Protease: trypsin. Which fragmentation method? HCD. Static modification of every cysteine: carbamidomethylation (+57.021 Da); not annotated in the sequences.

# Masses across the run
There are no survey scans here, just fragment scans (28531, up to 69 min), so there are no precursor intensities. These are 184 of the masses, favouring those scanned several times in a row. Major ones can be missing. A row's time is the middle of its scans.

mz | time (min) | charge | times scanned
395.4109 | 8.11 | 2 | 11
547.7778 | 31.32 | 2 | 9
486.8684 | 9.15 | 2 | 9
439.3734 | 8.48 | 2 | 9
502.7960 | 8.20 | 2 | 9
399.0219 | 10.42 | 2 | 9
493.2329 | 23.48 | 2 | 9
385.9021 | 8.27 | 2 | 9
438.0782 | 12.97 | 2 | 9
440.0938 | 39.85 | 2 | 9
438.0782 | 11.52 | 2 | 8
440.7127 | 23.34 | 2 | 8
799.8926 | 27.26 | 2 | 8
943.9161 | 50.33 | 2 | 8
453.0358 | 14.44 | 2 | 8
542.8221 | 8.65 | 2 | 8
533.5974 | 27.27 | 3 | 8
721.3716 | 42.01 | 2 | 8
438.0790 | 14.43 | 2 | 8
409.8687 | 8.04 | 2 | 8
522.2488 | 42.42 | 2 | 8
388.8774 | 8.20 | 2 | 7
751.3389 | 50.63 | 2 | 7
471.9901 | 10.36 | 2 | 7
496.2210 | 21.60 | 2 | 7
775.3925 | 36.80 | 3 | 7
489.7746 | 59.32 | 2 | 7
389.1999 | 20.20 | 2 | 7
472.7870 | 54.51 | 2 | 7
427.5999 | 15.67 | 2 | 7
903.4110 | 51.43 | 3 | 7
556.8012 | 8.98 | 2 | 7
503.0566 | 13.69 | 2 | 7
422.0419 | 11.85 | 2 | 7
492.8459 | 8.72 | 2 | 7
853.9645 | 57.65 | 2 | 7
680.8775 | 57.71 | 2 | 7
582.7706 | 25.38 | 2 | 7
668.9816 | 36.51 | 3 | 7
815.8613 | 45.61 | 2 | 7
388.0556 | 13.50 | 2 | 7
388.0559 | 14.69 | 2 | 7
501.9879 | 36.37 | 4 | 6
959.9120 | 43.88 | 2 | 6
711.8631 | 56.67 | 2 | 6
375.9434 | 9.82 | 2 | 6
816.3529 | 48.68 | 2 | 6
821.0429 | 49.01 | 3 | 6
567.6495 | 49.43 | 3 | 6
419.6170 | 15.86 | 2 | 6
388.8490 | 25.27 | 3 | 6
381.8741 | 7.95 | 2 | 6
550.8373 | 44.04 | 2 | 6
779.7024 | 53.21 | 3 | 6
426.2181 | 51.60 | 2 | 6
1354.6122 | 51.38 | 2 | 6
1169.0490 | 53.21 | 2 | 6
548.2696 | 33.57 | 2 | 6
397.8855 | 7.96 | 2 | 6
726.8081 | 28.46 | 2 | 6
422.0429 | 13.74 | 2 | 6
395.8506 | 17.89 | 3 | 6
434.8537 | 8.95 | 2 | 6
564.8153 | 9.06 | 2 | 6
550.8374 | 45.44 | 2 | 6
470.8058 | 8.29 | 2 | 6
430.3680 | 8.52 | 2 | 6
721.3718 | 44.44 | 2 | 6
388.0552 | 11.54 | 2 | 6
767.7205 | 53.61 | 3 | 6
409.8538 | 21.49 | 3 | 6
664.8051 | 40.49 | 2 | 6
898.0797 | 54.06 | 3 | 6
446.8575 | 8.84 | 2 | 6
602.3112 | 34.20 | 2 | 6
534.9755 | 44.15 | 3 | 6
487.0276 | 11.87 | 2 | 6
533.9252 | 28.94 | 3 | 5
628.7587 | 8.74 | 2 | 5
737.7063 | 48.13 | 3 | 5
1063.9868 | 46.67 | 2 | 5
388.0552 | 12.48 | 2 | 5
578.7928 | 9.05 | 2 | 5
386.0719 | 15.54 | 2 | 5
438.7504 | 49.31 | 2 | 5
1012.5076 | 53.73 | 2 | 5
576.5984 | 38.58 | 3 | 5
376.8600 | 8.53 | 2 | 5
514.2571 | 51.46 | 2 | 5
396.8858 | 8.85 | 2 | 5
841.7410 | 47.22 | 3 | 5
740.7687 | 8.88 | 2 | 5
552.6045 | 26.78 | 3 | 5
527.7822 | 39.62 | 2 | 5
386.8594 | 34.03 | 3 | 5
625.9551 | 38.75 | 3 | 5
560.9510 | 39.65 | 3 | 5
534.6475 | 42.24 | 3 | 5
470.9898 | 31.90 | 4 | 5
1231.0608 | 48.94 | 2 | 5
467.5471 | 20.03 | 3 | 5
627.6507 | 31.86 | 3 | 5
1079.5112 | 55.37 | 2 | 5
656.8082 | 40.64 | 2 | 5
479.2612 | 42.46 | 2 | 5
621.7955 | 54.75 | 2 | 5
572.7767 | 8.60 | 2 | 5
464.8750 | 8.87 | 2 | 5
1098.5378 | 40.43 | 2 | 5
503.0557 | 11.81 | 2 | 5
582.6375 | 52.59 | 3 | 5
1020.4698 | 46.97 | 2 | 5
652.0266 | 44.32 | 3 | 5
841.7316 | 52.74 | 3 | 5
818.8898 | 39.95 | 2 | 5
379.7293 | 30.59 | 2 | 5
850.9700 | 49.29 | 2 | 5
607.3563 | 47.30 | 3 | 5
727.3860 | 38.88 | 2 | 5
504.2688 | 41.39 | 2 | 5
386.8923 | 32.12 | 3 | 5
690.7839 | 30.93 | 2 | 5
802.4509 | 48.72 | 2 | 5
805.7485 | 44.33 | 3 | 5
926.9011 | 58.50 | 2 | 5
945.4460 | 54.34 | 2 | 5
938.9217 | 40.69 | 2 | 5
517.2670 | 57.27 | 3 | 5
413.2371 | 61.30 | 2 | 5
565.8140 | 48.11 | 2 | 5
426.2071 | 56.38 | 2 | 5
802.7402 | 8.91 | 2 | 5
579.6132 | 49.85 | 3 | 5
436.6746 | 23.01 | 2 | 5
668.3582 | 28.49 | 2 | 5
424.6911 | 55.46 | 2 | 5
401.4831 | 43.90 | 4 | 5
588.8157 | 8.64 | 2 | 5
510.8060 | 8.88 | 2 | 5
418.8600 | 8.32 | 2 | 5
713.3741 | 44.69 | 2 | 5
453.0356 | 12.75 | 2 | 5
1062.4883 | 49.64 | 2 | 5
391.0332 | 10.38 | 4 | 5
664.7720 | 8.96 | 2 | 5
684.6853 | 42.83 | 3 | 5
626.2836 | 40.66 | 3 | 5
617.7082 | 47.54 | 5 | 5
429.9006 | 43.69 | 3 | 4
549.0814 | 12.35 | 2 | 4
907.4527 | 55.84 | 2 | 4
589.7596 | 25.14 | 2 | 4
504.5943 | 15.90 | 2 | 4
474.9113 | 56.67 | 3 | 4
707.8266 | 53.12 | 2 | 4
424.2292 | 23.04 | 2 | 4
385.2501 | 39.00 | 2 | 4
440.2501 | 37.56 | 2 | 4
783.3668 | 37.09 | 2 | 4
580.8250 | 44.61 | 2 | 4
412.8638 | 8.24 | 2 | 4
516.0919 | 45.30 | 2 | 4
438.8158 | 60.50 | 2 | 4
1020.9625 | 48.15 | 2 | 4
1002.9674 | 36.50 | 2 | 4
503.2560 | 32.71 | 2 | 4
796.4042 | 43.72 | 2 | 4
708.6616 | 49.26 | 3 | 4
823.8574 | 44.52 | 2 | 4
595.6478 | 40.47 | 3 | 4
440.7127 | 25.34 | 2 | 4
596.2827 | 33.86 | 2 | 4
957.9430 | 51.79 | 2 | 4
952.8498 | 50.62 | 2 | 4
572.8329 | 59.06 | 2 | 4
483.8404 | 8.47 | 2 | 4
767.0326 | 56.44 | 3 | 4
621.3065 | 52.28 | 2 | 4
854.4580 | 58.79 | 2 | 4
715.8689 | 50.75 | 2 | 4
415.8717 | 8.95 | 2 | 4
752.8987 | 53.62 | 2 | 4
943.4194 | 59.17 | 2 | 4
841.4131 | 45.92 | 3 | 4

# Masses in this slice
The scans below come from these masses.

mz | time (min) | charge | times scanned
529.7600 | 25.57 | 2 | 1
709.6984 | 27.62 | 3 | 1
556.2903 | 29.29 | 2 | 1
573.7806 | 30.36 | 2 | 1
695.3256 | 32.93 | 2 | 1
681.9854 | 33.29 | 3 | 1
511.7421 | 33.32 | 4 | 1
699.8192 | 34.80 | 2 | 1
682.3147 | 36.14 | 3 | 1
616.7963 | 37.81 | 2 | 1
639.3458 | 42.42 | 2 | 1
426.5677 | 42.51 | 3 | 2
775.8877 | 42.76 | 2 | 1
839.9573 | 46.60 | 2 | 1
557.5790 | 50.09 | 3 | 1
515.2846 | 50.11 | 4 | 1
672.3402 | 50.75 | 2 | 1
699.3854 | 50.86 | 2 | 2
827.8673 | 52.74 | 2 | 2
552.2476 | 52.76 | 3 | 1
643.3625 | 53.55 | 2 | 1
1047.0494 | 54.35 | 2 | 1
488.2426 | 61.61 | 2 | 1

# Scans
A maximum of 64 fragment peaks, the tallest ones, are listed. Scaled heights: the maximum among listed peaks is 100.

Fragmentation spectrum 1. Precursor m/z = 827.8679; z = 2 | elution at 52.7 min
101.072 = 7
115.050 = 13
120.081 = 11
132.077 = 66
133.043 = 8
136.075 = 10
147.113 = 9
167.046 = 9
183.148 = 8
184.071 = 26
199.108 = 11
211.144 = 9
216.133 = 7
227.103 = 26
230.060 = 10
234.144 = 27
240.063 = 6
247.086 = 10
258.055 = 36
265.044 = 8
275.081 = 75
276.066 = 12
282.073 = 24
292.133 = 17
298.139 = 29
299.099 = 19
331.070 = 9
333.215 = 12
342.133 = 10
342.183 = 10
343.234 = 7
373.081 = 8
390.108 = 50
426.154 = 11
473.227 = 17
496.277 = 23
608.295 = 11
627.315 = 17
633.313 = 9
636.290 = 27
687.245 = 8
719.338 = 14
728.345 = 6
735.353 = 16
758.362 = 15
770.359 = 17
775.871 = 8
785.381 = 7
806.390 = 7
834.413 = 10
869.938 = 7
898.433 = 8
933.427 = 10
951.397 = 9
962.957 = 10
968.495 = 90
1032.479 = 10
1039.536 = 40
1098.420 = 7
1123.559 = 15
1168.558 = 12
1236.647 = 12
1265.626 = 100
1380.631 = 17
Interpretation: NCDPEAPLMMYVSK (almost certain)
Annotated peaks: y1 +K at 147.11 | y2 +S at 234.14 | y3 +V at 333.22 | y4 +Y at 496.28 | y5 +M at 627.32 | y6 +M at 758.36 | y8 +PL at 968.50 | y9 +A at 1039.54 | y10 +E at 1168.56 | y11 +P at 1265.63 | y11^2+ at 633.31 | y12 +D at 1380.63 | b2 +NC at 275.08 | b3 +D at 390.11 | b6 +PEA at 687.25 | y2-18 at 216.13 | b2-17 at 258.06 | b3-17 at 373.08 | a2 at 247.09 | internal PL-28 at 183.15 | internal PE-28 at 199.11 | internal PL at 211.14 | internal PE at 227.10 | internal CD at 276.07 | internal PEA at 298.14 | internal DPE at 342.13 | internal PLM at 342.18 | internal MMY at 426.15 | internal PLMM at 473.23 | internal PLMMY at 636.29 | internal PLMMYV at 735.35 | imm. C(cam) at 133.04 | imm. Y at 136.08

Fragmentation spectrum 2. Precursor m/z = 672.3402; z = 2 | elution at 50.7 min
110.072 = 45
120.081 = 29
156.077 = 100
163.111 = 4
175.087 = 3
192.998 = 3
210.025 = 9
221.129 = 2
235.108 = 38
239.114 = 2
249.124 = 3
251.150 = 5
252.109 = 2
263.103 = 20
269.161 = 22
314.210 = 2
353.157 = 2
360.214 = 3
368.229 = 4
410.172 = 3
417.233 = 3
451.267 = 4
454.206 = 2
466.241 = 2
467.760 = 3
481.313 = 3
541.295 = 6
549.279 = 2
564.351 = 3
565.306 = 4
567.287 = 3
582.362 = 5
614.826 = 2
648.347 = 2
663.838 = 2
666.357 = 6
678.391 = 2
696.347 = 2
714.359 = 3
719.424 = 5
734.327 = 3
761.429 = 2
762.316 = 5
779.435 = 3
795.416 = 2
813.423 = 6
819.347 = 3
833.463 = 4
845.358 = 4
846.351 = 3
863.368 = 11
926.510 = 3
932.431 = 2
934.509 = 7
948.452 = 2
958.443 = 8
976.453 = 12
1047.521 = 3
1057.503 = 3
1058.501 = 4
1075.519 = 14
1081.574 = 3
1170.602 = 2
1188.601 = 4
Interpretation: DFFTNHTLVLH (almost certain)
Annotated peaks: y1 +H at 156.08 | y2 +L at 269.16 | y3 +V at 368.23 | y4 +L at 481.31 | y5 +T at 582.36 | y6 +H at 719.42 | y6^2+ at 360.21 | y7 +N at 833.46 | y7^2+ at 417.23 | y8 +T at 934.51 | y8^2+ at 467.76 | y9 +F at 1081.57 | y9^2+ at 541.30 | y10^2+ +F at 614.83 | b2 +DF at 263.10 | b3 +F at 410.17 | b6 +TNH at 762.32 | b7 +T at 863.37 | b8 +L at 976.45 | b9 +V at 1075.52 | b10 +L at 1188.60 | y2-18 at 251.15 | y5-18 at 564.35 | b7-18 at 845.36 | b8-18 at 958.44 | b9-18 at 1057.50 | b9-17 at 1058.50 | b10-18 at 1170.60 | a2 at 235.11 | a6 at 734.33 | a8 at 948.45 | a9 at 1047.52 | internal FT-28 at 221.13 | internal HT at 239.11 | internal FT at 249.12 | internal NH at 252.11 | internal TLV at 314.21 | internal TNH at 353.16 | internal HTLV at 451.27 | internal TNHT at 454.21 | internal NHTL at 466.24 | imm. H at 110.07 | imm. F at 120.08

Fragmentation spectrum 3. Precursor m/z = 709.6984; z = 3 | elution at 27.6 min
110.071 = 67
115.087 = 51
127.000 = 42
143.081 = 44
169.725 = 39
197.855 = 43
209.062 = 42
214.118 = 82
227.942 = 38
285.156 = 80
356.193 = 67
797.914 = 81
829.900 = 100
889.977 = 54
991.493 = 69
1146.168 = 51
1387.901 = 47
Interpretation: AAAAALPQHLQPHPHHM(+15.99)QR (highly likely)
Annotated peaks: y13^2+ at 829.90 | b2 +AA at 143.08 | b3 +A at 214.12 | b4 +A at 285.16 | b5 +A at 356.19 | y8-64 at 991.49 | a2 at 115.09 | imm. H at 110.07

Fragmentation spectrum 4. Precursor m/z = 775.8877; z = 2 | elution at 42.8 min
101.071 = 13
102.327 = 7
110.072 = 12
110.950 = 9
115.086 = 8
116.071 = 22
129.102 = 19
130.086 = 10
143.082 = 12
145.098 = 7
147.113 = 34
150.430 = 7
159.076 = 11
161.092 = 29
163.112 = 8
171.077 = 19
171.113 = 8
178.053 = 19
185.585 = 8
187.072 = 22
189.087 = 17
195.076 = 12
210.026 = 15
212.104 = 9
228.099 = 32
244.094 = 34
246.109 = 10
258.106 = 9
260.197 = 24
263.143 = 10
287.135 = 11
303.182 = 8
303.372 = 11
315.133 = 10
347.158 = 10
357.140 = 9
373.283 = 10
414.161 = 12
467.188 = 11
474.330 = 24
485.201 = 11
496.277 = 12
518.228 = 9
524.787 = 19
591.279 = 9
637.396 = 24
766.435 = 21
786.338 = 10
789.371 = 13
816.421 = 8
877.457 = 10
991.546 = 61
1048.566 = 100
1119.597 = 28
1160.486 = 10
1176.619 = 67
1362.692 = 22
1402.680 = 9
Interpretation: STGEGAGPQEYTLLK (more likely than not); alternatively STGEGAGPQEYTLIK (less likely)
Annotated peaks for the first candidate: y1 +K at 147.11 | y2 +L at 260.20 | y3 +L at 373.28 | y4 +T at 474.33 | y5 +Y at 637.40 | y6 +E at 766.44 | y8 +PQ at 991.55 | y8^2+ at 496.28 | y9 +G at 1048.57 | y9^2+ at 524.79 | y10 +A at 1119.60 | y11 +G at 1176.62 | y13 +GE at 1362.69 | b2 +ST at 189.09 | b3 +G at 246.11 | y1-18 at 129.10 | y1-17 at 130.09 | b2-18 at 171.08 | b3-18 at 228.10 | b4-18 at 357.14 | b5-18 at 414.16 | b6-18 at 485.20 | b12-18 at 1160.49 | a2 at 161.09 | internal TG at 159.08 | internal GE at 187.07 | internal GEG at 244.09 | internal QE at 258.11 | internal GEGA at 315.13 | internal PQEY at 518.23 | imm. Q at 101.07

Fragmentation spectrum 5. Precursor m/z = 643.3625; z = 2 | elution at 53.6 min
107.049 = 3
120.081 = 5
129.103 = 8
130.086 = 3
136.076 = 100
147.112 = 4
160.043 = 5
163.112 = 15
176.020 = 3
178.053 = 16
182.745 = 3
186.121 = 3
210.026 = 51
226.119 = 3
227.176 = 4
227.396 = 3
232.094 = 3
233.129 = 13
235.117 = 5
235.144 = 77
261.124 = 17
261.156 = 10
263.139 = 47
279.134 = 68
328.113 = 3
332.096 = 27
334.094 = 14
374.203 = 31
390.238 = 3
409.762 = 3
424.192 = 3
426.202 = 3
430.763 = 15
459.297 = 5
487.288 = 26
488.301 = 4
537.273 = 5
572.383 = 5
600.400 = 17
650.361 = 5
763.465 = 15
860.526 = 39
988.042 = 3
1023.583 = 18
Interpretation: VYYPYLLINK (almost certain)
Annotated peaks: y1 +K at 147.11 | y2 +N at 261.16 | y5 +LLI at 600.40 | y6 +Y at 763.47 | y7 +P at 860.53 | y7^2+ at 430.76 | y8 +Y at 1023.58 | b2 +VY at 263.14 | b3 +Y at 426.20 | y1-18 at 129.10 | y1-17 at 130.09 | a2 at 235.14 | internal LL at 227.18 | internal YP-28 at 233.13 | internal YP at 261.12 | internal PYL at 374.20 | internal YLL at 390.24 | internal PYLL at 487.29 | imm. Y at 136.08

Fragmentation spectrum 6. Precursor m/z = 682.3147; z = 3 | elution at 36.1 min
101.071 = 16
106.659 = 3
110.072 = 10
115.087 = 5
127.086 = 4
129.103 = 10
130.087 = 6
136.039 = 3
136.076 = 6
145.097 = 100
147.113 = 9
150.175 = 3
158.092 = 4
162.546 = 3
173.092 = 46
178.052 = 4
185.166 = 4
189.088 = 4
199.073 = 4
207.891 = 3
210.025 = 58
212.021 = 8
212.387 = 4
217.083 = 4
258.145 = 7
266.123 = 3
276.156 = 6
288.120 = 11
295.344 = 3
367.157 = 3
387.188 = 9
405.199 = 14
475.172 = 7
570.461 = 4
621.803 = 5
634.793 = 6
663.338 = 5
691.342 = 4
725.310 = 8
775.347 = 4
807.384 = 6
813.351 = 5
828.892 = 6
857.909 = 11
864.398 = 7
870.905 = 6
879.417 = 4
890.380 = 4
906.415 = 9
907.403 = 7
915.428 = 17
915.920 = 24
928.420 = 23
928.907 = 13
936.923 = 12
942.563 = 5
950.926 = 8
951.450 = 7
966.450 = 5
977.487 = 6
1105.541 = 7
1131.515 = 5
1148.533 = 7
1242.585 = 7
Interpretation: TADTEELHQLDETR(+0.98)EEK (highly likely)
Annotated peaks: y1 +K at 147.11 | y2 +E at 276.16 | y3 +E at 405.20 | y5 +TR(+0.98) at 663.34 | y7 +DE at 907.40 | y13^2+ at 828.89 | y14^2+ +T at 879.42 | y15^2+ +D at 936.92 | b2 +TA at 173.09 | b3 +D at 288.12 | y1-18 at 129.10 | y1-17 at 130.09 | y2-18 at 258.15 | y3-18 at 387.19 | y6-17 at 775.35 | y7-17 at 890.38 | y9-17 at 1131.52 | y10-17^2+ at 634.79 | y11-17^2+ at 691.34 | y14-17^2+ at 870.91 | y15-17^2+ at 928.42 | a2 at 145.10 | internal DT-28 at 189.09 | internal DT-18 at 199.07 | internal DT at 217.08 | internal HQ at 266.12 | internal DTEE at 475.17 | imm. Q at 101.07 | imm. H at 110.07

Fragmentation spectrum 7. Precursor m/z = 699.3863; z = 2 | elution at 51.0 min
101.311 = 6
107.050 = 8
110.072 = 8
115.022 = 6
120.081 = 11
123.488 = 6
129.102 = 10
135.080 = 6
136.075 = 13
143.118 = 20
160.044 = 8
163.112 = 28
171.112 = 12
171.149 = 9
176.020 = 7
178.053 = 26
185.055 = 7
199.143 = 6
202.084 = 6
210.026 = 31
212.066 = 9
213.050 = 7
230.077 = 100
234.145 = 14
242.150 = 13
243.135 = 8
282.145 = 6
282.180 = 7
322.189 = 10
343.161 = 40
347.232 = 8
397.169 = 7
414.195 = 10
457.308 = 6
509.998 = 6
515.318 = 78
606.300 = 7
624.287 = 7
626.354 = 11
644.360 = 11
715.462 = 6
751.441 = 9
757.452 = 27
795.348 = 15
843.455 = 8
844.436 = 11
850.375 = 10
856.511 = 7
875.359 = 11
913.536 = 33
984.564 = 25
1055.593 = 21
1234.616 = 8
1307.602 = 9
Interpretation: DNLAAGVLEPAISK (almost certain)
Annotated peaks: y2 +SK at 234.15 | y3 +I at 347.23 | y5 +PA at 515.32 | y6 +E at 644.36 | y7 +L at 757.45 | y8 +V at 856.51 | y9 +G at 913.54 | y10 +A at 984.56 | y11 +A at 1055.59 | b2 +DN at 230.08 | b3 +L at 343.16 | b4 +A at 414.20 | y1-18 at 129.10 | y6-18 at 626.35 | b2-18 at 212.07 | b2-17 at 213.05 | b4-17 at 397.17 | b13-17 at 1234.62 | a2 at 202.08 | internal LE at 243.14 | internal PAI at 282.18

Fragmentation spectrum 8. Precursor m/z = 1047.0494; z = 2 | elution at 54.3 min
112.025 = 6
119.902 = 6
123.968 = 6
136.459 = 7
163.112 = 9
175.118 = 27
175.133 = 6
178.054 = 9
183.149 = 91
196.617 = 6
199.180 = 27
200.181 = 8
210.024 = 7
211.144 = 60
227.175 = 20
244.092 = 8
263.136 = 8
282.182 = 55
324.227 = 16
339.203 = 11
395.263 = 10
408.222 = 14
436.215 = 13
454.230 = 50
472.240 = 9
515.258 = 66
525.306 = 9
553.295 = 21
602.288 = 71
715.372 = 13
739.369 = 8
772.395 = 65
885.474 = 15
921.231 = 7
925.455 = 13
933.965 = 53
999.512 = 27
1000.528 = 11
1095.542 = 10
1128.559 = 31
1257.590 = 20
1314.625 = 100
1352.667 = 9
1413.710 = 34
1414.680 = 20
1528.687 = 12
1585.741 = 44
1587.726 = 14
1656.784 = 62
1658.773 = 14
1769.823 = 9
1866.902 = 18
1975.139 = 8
Interpretation: LIPIAGDVGEENLGLSPQDR (almost certain)
Annotated peaks: y1 +R at 175.12 | y4 +PQD at 515.26 | y5 +S at 602.29 | y6 +L at 715.37 | y7 +G at 772.40 | y8 +L at 885.47 | y9 +N at 999.51 | y10 +E at 1128.56 | y11 +E at 1257.59 | y12 +G at 1314.63 | y13 +V at 1413.71 | y15 +GD at 1585.74 | y16 +A at 1656.78 | y18 +PI at 1866.90 | y18^2+ at 933.97 | b2 +LI at 227.18 | b3 +P at 324.23 | y18-17^2+ at 925.46 | a2 at 199.18 | internal IP-28 at 183.15 | internal IP at 211.14 | internal EN at 244.09 | internal PIA at 282.18 | internal PIAG at 339.20 | internal IPIA at 395.26 | internal PIAGD at 454.23 | internal PIAGDV at 553.30 | a2 isotope at 200.18

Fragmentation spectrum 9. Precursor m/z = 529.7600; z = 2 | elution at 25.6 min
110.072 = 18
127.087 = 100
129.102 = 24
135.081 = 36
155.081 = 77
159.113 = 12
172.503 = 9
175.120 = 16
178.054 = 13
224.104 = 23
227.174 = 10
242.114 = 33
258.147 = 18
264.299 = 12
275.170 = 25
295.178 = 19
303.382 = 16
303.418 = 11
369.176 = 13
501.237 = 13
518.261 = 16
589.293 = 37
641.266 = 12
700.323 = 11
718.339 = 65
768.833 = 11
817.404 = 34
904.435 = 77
Interpretation: GPSVEANEQK (almost certain)
Annotated peaks: y2 +QK at 275.17 | y4 +NE at 518.26 | y5 +A at 589.29 | y6 +E at 718.34 | y7 +V at 817.40 | y8 +S at 904.44 | b2 +GP at 155.08 | b3 +S at 242.11 | y1-18 at 129.10 | y2-17 at 258.15 | y6-18 at 700.32 | b3-18 at 224.10 | a2 at 127.09

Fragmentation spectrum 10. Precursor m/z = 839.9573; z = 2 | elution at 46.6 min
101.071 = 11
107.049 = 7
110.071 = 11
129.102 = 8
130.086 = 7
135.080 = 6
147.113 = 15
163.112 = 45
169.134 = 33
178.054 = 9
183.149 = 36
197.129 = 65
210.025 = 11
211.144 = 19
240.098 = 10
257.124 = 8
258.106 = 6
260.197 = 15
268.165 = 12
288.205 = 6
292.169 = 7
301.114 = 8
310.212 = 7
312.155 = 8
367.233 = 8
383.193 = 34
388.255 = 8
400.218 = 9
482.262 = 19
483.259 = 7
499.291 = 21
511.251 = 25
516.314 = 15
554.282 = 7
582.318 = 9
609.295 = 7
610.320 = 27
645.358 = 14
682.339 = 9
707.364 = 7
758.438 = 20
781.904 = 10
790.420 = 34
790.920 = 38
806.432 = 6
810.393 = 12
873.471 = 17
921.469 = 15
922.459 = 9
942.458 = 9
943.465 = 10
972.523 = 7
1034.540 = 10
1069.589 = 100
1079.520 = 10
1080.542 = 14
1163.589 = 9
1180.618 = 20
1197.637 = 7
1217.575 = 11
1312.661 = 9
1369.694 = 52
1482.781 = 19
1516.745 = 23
Interpretation: VPIGDQPVDIEQQIK (almost certain)
Annotated peaks: y1 +K at 147.11 | y2 +I at 260.20 | y3 +Q at 388.26 | y4 +Q at 516.31 | y5 +E at 645.36 | y6 +I at 758.44 | y7 +D at 873.47 | y9 +PV at 1069.59 | y10 +Q at 1197.64 | y11 +D at 1312.66 | y12 +G at 1369.69 | y13 +I at 1482.78 | y14^2+ +P at 790.42 | b2 +VP at 197.13 | b3 +I at 310.21 | b4 +G at 367.23 | b5 +D at 482.26 | b6 +Q at 610.32 | b8 +PV at 806.43 | b9 +D at 921.47 | b11 +IE at 1163.59 | y1-18 at 129.10 | y1-17 at 130.09 | y4-17 at 499.29 | y10-17 at 1180.62 | y14-17^2+ at 781.90 | a2 at 169.13 | internal PI-28 at 183.15 | internal PI at 211.14 | internal QQ at 257.12 | internal PIG at 268.17 | internal GDQ at 301.11 | internal PVD at 312.16 | internal PIGD at 383.19 | internal PIGDQ at 511.25 | internal PVDIE at 554.28 | internal PVDIEQ at 682.34 | imm. Q at 101.07 | y14^2+ isotope at 790.92

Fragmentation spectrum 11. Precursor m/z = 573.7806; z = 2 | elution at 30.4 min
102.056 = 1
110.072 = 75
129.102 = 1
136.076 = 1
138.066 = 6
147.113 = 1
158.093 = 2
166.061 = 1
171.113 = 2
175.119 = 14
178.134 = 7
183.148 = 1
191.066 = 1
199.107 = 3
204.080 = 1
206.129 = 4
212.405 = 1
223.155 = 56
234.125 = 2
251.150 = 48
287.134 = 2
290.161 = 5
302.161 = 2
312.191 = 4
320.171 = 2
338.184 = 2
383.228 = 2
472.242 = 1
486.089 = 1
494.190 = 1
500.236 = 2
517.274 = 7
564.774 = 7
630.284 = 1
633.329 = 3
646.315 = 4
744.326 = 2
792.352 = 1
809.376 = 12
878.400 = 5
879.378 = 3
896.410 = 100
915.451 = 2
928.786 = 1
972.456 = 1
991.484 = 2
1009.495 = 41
Interpretation: HLSYENVER (almost certain)
Annotated peaks: y1 +R at 175.12 | y4 +NVE at 517.27 | y5 +E at 646.32 | y6 +Y at 809.38 | y7 +S at 896.41 | y8 +L at 1009.50 | b2 +HL at 251.15 | b3 +S at 338.18 | b5 +YE at 630.28 | b6 +N at 744.33 | b8 +VE at 972.46 | y1-17 at 158.09 | y2-17 at 287.13 | y4-17 at 500.24 | y6-17 at 792.35 | y7-18 at 878.40 | y7-17 at 879.38 | y8-18 at 991.48 | b3-18 at 320.17 | a2 at 223.16 | precursor-18^2+ at 564.77 | internal SYEN at 494.19 | imm. E at 102.06 | imm. H at 110.07 | imm. Y at 136.08

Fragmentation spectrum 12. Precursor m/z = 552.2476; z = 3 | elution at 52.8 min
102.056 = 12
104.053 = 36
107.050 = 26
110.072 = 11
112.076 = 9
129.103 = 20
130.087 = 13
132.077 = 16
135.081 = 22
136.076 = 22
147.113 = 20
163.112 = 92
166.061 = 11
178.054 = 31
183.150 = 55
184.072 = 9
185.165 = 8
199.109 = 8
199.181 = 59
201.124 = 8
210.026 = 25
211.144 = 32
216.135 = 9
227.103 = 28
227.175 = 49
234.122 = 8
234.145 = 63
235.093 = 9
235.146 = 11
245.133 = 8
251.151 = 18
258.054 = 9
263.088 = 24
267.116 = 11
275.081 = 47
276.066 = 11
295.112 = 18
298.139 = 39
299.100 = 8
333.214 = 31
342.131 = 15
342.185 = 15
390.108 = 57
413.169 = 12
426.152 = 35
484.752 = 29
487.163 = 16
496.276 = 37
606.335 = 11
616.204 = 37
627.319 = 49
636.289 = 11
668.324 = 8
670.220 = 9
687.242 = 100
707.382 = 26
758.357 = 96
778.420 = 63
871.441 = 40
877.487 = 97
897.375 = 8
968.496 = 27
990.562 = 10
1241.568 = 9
Same neutral mass as scan 1, at another charge and at about the same time. The peaks in common include that scan's b6, y1, y2, y3, y4, y5, y6 and y8.
Interpretation: NCDPEAPLMMYVSK (almost certain)
Annotated peaks: y1 +K at 147.11 | y2 +S at 234.15 | y3 +V at 333.21 | y4 +Y at 496.28 | y5 +M at 627.32 | y6 +M at 758.36 | y7 +L at 871.44 | y8 +P at 968.50 | y8^2+ at 484.75 | b2 +NC at 275.08 | b3 +D at 390.11 | b4 +P at 487.16 | b5 +E at 616.20 | b6 +A at 687.24 | b8 +PL at 897.38 | y1-18 at 129.10 | y1-17 at 130.09 | y2-18 at 216.14 | b2-17 at 258.05 | b6-17 at 670.22 | internal PL-28 at 183.15 | internal PE-28 at 199.11 | internal PL at 211.14 | internal PE at 227.10 | internal MM-28 at 235.09 | internal LM at 245.13 | internal MM at 263.09 | internal MY-28 at 267.12 | internal CD at 276.07 | internal MY at 295.11 | internal PEA at 298.14 | internal DPE at 342.13 | internal PLM at 342.19 | internal DPEA at 413.17 | internal MMY at 426.15 | internal PLMMY at 636.29 | imm. E at 102.06 | imm. M at 104.05 | imm. Y at 136.08
Looks chimeric with: ILVATNLFGR (2+, m/z 552.33): b2 at 227.18 | y5 at 606.34 | y6 at 707.38 | y7 at 778.42 | y8 at 877.49

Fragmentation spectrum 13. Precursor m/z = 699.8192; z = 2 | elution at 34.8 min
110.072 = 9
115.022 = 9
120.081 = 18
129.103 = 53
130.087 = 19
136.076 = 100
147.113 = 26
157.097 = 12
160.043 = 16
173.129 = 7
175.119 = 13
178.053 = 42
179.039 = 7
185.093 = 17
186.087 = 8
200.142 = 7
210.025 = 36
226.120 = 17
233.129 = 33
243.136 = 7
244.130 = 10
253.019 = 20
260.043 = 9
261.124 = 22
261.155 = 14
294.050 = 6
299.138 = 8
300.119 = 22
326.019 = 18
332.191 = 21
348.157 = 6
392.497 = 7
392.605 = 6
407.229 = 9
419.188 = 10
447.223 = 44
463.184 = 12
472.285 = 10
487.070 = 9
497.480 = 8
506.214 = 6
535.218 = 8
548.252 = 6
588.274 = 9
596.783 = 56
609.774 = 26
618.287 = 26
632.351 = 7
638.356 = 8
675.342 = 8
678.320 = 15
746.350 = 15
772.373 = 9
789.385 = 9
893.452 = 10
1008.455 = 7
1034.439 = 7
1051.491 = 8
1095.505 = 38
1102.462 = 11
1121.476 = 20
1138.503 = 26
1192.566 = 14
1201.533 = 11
Interpretation: YPSDFNAR(+0.98)DANK (highly likely)
Annotated peaks: y1 +K at 147.11 | y2 +N at 261.16 | y3 +A at 332.19 | y4 +D at 447.22 | y6 +AR(+0.98) at 675.34 | y7 +N at 789.39 | y9 +DF at 1051.49 | y10 +S at 1138.50 | y11^2+ +P at 618.29 | b2 +YP at 261.12 | b3 +S at 348.16 | b4 +D at 463.18 | y1-18 at 129.10 | y1-17 at 130.09 | y2-17 at 244.13 | y7-17 at 772.37 | y9-17 at 1034.44 | y10-17 at 1121.48 | y11-17^2+ at 609.77 | a2 at 233.13 | internal PS-28 at 157.10 | internal PS at 185.09 | internal NA at 186.09 | internal PSD at 300.12 | imm. F at 120.08 | imm. Y at 136.08

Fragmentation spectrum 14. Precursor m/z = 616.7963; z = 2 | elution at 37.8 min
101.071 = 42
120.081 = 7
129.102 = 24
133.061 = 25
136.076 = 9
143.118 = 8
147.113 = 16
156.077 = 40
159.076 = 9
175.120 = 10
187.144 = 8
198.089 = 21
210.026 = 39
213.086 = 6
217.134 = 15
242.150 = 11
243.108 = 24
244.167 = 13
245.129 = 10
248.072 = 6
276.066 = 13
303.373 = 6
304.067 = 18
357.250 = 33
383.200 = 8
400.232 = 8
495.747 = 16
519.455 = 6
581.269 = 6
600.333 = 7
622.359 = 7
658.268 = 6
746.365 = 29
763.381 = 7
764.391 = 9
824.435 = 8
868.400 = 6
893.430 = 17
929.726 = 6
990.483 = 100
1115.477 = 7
Interpretation: not identified

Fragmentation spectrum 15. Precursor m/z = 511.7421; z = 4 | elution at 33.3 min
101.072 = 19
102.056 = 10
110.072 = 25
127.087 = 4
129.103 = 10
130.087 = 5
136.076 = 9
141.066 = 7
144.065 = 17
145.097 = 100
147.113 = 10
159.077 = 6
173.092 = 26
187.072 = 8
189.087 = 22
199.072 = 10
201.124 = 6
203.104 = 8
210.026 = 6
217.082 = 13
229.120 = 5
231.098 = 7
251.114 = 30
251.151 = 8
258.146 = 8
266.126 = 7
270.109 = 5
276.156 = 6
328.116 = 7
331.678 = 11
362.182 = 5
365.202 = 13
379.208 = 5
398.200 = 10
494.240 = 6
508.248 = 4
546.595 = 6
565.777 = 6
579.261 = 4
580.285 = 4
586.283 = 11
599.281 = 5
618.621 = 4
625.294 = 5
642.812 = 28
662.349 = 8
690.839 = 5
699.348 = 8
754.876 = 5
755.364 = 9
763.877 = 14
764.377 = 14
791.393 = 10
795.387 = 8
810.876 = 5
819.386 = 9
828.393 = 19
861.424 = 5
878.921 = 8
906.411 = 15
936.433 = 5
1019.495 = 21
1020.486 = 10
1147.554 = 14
Relative to scan 6, the neutral mass is about 0.98 Da lighter. Recurring here: scan 6's b2, y1 and y2. Shifted by that mass, divided by the ion's charge: that scan's y5 to 662.35, y7 to 906.41, y13^2+ to 828.39, y14^2+ to 878.92, y15^2+ to 936.43.
Interpretation: TADTEELHQLDETREEK (almost certain)
Annotated peaks: y1 +K at 147.11 | y2 +E at 276.16 | y3^2+ +E at 203.10 | y5 +TR at 662.35 | y5^2+ at 331.68 | y6 +E at 791.39 | y7 +D at 906.41 | y8 +L at 1019.50 | y9 +Q at 1147.55 | y10^2+ +H at 642.81 | y11^2+ +L at 699.35 | y12^2+ +E at 763.88 | y13^2+ +E at 828.39 | y14^2+ +T at 878.92 | y14^3+ at 586.28 | y15^2+ +D at 936.43 | b2 +TA at 173.09 | y1-18 at 129.10 | y1-17 at 130.09 | y2-18 at 258.15 | y9-17^2+ at 565.78 | y11-17^2+ at 690.84 | y12-18^2+ at 754.88 | y12-17^2+ at 755.36 | y13-18^2+ at 819.39 | b3-18 at 270.11 | a2 at 145.10 | internal AD-28 at 159.08 | internal AD at 187.07 | internal DT-28 at 189.09 | internal DT-18 at 199.07 | internal LD-28 at 201.12 | internal DT at 217.08 | internal LD at 229.12 | internal TE at 231.10 | internal LH at 251.15 | internal HQ at 266.13 | internal LHQ at 379.21 | internal ELHQ at 508.25 | imm. Q at 101.07 | imm. E at 102.06 | imm. H at 110.07 | y12^2+ isotope at 764.38

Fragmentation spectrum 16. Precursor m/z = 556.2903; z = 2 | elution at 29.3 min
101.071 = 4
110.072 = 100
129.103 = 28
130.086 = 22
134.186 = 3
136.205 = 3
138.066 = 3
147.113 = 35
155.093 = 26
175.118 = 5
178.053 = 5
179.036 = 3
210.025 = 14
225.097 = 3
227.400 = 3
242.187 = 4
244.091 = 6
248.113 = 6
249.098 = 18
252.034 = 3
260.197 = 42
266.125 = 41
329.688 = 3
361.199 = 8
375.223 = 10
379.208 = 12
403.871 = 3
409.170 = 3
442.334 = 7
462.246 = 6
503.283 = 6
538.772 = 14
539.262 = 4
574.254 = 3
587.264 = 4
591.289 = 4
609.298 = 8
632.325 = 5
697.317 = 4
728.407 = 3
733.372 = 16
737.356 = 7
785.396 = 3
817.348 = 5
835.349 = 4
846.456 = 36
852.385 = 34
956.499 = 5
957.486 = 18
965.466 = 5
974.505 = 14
Interpretation: HQLTEQDLK (almost certain)
Annotated peaks: y1 +K at 147.11 | y2 +L at 260.20 | y3 +D at 375.22 | y4 +Q at 503.28 | y5 +E at 632.33 | y6 +T at 733.37 | y7 +L at 846.46 | b2 +HQ at 266.13 | b3 +L at 379.21 | b5 +TE at 609.30 | b6 +Q at 737.36 | b7 +D at 852.39 | b8 +L at 965.47 | y1-18 at 129.10 | y1-17 at 130.09 | y2-18 at 242.19 | y8-18 at 956.50 | y8-17 at 957.49 | b2-18 at 248.11 | b2-17 at 249.10 | b3-18 at 361.20 | b4-18 at 462.25 | b5-18 at 591.29 | internal QD at 244.09 | imm. Q at 101.07 | imm. H at 110.07

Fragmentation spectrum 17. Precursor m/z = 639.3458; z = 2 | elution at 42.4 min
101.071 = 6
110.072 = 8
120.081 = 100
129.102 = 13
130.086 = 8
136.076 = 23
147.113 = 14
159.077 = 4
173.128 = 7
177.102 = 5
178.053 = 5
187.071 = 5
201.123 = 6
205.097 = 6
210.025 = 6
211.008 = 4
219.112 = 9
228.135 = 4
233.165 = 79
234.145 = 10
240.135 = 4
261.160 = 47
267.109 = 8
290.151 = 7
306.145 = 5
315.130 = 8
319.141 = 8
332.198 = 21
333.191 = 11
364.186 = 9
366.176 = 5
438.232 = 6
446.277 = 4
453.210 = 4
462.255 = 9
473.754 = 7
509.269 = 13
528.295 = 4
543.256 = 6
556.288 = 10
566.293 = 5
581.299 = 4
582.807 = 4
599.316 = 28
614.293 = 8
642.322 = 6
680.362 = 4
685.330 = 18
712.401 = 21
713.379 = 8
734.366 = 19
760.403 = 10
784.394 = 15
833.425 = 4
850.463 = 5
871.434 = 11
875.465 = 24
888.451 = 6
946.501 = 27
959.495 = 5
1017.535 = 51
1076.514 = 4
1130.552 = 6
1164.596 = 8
Interpretation: LFAAYLHEVSK (almost certain)
Annotated peaks: y1 +K at 147.11 | y2 +S at 234.15 | y4 +EV at 462.26 | y5 +H at 599.32 | y6 +L at 712.40 | y7 +Y at 875.47 | y7^2+ at 438.23 | y8 +A at 946.50 | y8^2+ at 473.75 | y9 +A at 1017.54 | y9^2+ at 509.27 | y10 +F at 1164.60 | y10^2+ at 582.81 | b2 +LF at 261.16 | b3 +A at 332.20 | b5 +AY at 566.29 | y1-18 at 129.10 | y1-17 at 130.09 | y5-18 at 581.30 | a2 at 233.17 | internal FA at 219.11 | internal HE at 267.11 | internal FAA at 290.15 | internal AAY at 306.15 | internal HEV at 366.18 | internal FAAY at 453.21 | internal YLHE at 543.26 | imm. H at 110.07 | imm. F at 120.08 | imm. Y at 136.08

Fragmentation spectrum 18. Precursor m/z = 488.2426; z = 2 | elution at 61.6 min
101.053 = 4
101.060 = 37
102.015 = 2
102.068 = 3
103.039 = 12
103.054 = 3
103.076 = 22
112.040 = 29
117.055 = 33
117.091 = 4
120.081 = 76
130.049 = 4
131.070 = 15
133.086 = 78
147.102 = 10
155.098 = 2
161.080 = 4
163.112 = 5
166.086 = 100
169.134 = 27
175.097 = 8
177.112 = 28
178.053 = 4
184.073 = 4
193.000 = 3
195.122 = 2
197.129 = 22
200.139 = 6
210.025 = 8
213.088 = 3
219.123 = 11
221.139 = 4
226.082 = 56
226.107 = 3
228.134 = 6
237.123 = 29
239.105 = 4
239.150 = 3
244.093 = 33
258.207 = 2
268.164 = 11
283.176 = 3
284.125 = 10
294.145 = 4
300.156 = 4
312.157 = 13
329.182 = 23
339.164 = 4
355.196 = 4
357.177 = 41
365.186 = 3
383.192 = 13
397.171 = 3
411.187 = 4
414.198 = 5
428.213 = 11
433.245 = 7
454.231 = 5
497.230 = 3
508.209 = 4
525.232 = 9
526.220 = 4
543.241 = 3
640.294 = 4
Interpretation: not identified

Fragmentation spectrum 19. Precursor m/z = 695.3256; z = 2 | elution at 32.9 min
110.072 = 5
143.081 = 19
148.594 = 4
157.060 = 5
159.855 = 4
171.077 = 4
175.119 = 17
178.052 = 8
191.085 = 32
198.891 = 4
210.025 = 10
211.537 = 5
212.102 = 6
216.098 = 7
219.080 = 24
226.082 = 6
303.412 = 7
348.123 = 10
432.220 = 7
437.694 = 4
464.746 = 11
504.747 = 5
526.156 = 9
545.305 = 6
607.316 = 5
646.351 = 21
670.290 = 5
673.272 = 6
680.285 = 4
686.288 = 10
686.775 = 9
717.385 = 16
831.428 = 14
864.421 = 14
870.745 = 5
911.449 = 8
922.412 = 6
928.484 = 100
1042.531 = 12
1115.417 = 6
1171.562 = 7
Interpretation: SMENPNATIQER (almost certain)
Annotated peaks: y1 +R at 175.12 | y3 +QE at 432.22 | y4 +I at 545.31 | y5 +T at 646.35 | y6 +A at 717.39 | y7 +N at 831.43 | y8 +P at 928.48 | y8^2+ at 464.75 | y9 +N at 1042.53 | y10 +E at 1171.56 | b2 +SM at 219.08 | b3 +E at 348.12 | y8-17 at 911.45 | a2 at 191.09 | internal NP at 212.10

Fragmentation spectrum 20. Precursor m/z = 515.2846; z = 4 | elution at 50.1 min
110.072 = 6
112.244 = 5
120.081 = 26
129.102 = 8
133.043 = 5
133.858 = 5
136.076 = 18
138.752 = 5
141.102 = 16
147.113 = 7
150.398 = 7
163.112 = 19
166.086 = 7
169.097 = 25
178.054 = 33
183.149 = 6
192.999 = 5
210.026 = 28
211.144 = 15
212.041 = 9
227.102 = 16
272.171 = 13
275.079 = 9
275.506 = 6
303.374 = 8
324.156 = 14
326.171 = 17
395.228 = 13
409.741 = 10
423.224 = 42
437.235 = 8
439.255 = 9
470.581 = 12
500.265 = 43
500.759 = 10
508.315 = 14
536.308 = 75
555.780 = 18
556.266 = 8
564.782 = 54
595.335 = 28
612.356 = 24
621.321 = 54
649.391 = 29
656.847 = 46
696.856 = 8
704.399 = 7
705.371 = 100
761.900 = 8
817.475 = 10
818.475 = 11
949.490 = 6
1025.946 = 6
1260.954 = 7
Interpretation: IPPEVIPALENCLPSRPR (almost certain)
Annotated peaks: y2 +PR at 272.17 | y5 +PSR at 612.36 | y8^2+ +NCL at 500.27 | y9^2+ +E at 564.78 | y10^2+ +L at 621.32 | y11^2+ +A at 656.85 | y12^2+ +P at 705.37 | y12^3+ at 470.58 | y13^2+ +I at 761.90 | b2 +IP at 211.14 | b4 +PE at 437.24 | b5 +V at 536.31 | b6 +I at 649.39 | b8 +PA at 817.48 | y5-17 at 595.34 | y9-18^2+ at 555.78 | y9-17^2+ at 556.27 | y12-17^2+ at 696.86 | a2 at 183.15 | a5 at 508.32 | internal PA-28 at 141.10 | internal PA at 169.10 | internal PE at 227.10 | internal NC at 275.08 | internal PPE at 324.16 | internal PEV at 326.17 | internal PPEV at 423.22 | internal PEVI at 439.26 | imm. C(cam) at 133.04

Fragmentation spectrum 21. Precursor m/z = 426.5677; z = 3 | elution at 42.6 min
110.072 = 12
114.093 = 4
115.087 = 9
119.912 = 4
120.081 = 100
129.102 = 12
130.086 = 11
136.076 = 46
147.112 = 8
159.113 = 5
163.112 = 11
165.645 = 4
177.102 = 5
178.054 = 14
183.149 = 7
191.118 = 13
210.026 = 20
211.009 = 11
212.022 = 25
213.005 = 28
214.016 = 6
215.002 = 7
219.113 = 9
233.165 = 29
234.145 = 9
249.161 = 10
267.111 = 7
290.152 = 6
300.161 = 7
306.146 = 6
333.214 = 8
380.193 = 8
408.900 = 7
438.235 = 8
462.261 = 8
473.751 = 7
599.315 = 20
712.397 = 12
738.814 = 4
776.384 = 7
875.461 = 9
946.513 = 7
The same neutral mass as scan 17, at another charge and at about the same time. Recurring here: that scan's y1, y2, y4, y5, y6, y7, y7^2+ and y8^2+.
Interpretation: LFAAYLHEVSK (almost certain)
Annotated peaks: y1 +K at 147.11 | y2 +S at 234.15 | y3 +V at 333.21 | y4 +E at 462.26 | y5 +H at 599.32 | y5^2+ at 300.16 | y6 +L at 712.40 | y7 +Y at 875.46 | y7^2+ at 438.24 | y8^2+ +A at 473.75 | y1-18 at 129.10 | y1-17 at 130.09 | a2 at 233.17 | internal FA-28 at 191.12 | internal FA at 219.11 | internal HE at 267.11 | internal FAA at 290.15 | internal AAY at 306.15 | internal LHE at 380.19 | imm. H at 110.07 | imm. F at 120.08 | imm. Y at 136.08

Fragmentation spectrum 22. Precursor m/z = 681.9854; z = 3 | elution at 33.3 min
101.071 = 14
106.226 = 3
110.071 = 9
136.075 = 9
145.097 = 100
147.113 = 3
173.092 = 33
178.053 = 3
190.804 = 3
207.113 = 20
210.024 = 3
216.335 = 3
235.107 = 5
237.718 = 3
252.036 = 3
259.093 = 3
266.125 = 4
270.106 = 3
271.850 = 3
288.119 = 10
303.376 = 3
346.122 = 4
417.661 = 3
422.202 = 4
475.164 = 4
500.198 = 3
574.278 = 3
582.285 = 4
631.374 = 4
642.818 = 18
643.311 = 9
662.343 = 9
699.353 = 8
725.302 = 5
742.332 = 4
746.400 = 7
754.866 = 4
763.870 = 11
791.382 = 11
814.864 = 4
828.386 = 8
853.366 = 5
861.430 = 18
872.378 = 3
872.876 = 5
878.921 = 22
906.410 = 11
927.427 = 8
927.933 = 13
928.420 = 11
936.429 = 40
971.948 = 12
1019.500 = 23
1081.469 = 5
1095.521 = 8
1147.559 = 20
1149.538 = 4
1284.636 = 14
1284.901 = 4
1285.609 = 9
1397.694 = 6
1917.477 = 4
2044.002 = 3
The same neutral mass as scan 15, in a different charge state and at about the same time. Recurring here: that scan's y8, y9, y10^2+, y11^2+, y12^2+, y13^2+, y14^2+ and y15^2+.
Interpretation: TADTEELHQLDETREEK (almost certain)
Annotated peaks: y1 +K at 147.11 | y5 at 662.34 | y6 +E at 791.38 | y7 +D at 906.41 | y8 +L at 1019.50 | y9 +Q at 1147.56 | y9^2+ at 574.28 | y10 +H at 1284.64 | y10^2+ at 642.82 | y11 +L at 1397.69 | y11^2+ at 699.35 | y12^2+ +E at 763.87 | y13^2+ +E at 828.39 | y14^2+ +T at 878.92 | y15^2+ +D at 936.43 | y16^2+ +A at 971.95 | b2 +TA at 173.09 | b3 +D at 288.12 | b13^2+ at 742.33 | y12-18^2+ at 754.87 | y15-18^2+ at 927.43 | y15-17^2+ at 927.93 | b3-18 at 270.11 | b5-18 at 500.20 | a2 at 145.10 | internal EE at 259.09 | internal HQ at 266.13 | internal DTE at 346.12 | internal DTEE at 475.16 | imm. Q at 101.07 | imm. H at 110.07

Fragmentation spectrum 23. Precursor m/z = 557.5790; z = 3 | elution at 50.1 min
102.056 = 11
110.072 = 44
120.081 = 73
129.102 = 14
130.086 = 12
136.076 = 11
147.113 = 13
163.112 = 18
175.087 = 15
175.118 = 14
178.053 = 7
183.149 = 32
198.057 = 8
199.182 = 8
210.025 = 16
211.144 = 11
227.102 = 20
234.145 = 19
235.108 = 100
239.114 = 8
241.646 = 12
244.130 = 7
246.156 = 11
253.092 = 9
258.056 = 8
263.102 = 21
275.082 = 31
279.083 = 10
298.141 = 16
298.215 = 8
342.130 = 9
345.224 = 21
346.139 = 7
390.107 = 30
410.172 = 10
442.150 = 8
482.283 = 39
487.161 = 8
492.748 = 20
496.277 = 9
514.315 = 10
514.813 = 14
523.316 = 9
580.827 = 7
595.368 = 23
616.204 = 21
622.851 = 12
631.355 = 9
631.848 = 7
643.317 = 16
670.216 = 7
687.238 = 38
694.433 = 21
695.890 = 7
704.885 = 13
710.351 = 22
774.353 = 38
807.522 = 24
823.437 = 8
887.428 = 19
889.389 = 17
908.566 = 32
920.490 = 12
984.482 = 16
Compared with scan 1, the neutral mass is about 15.99 Da heavier. The peaks in common include that scan's b2, b3, b6, y1, y2 and y4. Shifted by that mass: that scan's y5 to 643.32, y6 to 774.35, y8 to 984.48.
Interpretation: NCDPEAPLMM(+15.99)YVSK (highly likely)
Annotated peaks: y1 +K at 147.11 | y2 +S at 234.15 | y4 +YV at 496.28 | y5 +M(+15.99) at 643.32 | y6 +M at 774.35 | y7 +L at 887.43 | y8 +P at 984.48 | y8^2+ at 492.75 | b2 +NC at 275.08 | b3 +D at 390.11 | b4 +P at 487.16 | b5 +E at 616.20 | b6 +A at 687.24 | y1-18 at 129.10 | y1-17 at 130.09 | y6-64 at 710.35 | y7-64 at 823.44 | y8-64 at 920.49 | b2-17 at 258.06 | b6-17 at 670.22 | internal PEA at 298.14 | internal DPE at 342.13 | internal M(+15.99)YV at 410.17 | internal MM(+15.99)Y at 442.15 | imm. E at 102.06 | imm. Y at 136.08

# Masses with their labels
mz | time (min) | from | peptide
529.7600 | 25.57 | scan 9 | GPSVEANEQK
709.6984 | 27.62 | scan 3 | AAAAALPQHLQPHPHHM(+15.99)QR
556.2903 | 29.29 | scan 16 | HQLTEQDLK
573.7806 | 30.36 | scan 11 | HLSYENVER
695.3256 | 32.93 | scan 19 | SMENPNATIQER
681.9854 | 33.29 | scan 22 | TADTEELHQLDETREEK
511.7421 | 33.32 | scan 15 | TADTEELHQLDETREEK
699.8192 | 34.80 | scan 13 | YPSDFNAR(+0.98)DANK
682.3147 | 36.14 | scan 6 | TADTEELHQLDETR(+0.98)EEK
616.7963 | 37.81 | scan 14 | unassigned
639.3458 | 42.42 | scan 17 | LFAAYLHEVSK
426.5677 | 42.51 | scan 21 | LFAAYLHEVSK
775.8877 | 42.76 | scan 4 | STGEGAGPQEYTLLK (I or L uncertain)
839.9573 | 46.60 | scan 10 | VPIGDQPVDIEQQIK
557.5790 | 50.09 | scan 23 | NCDPEAPLMM(+15.99)YVSK
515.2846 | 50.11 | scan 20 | IPPEVIPALENCLPSRPR
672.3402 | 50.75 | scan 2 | DFFTNHTLVLH
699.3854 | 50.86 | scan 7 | DNLAAGVLEPAISK
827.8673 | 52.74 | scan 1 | NCDPEAPLMMYVSK
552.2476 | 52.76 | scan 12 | NCDPEAPLMMYVSK
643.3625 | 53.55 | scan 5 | VYYPYLLINK
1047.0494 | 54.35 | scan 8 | LIPIAGDVGEENLGLSPQDR
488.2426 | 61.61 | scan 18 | unassigned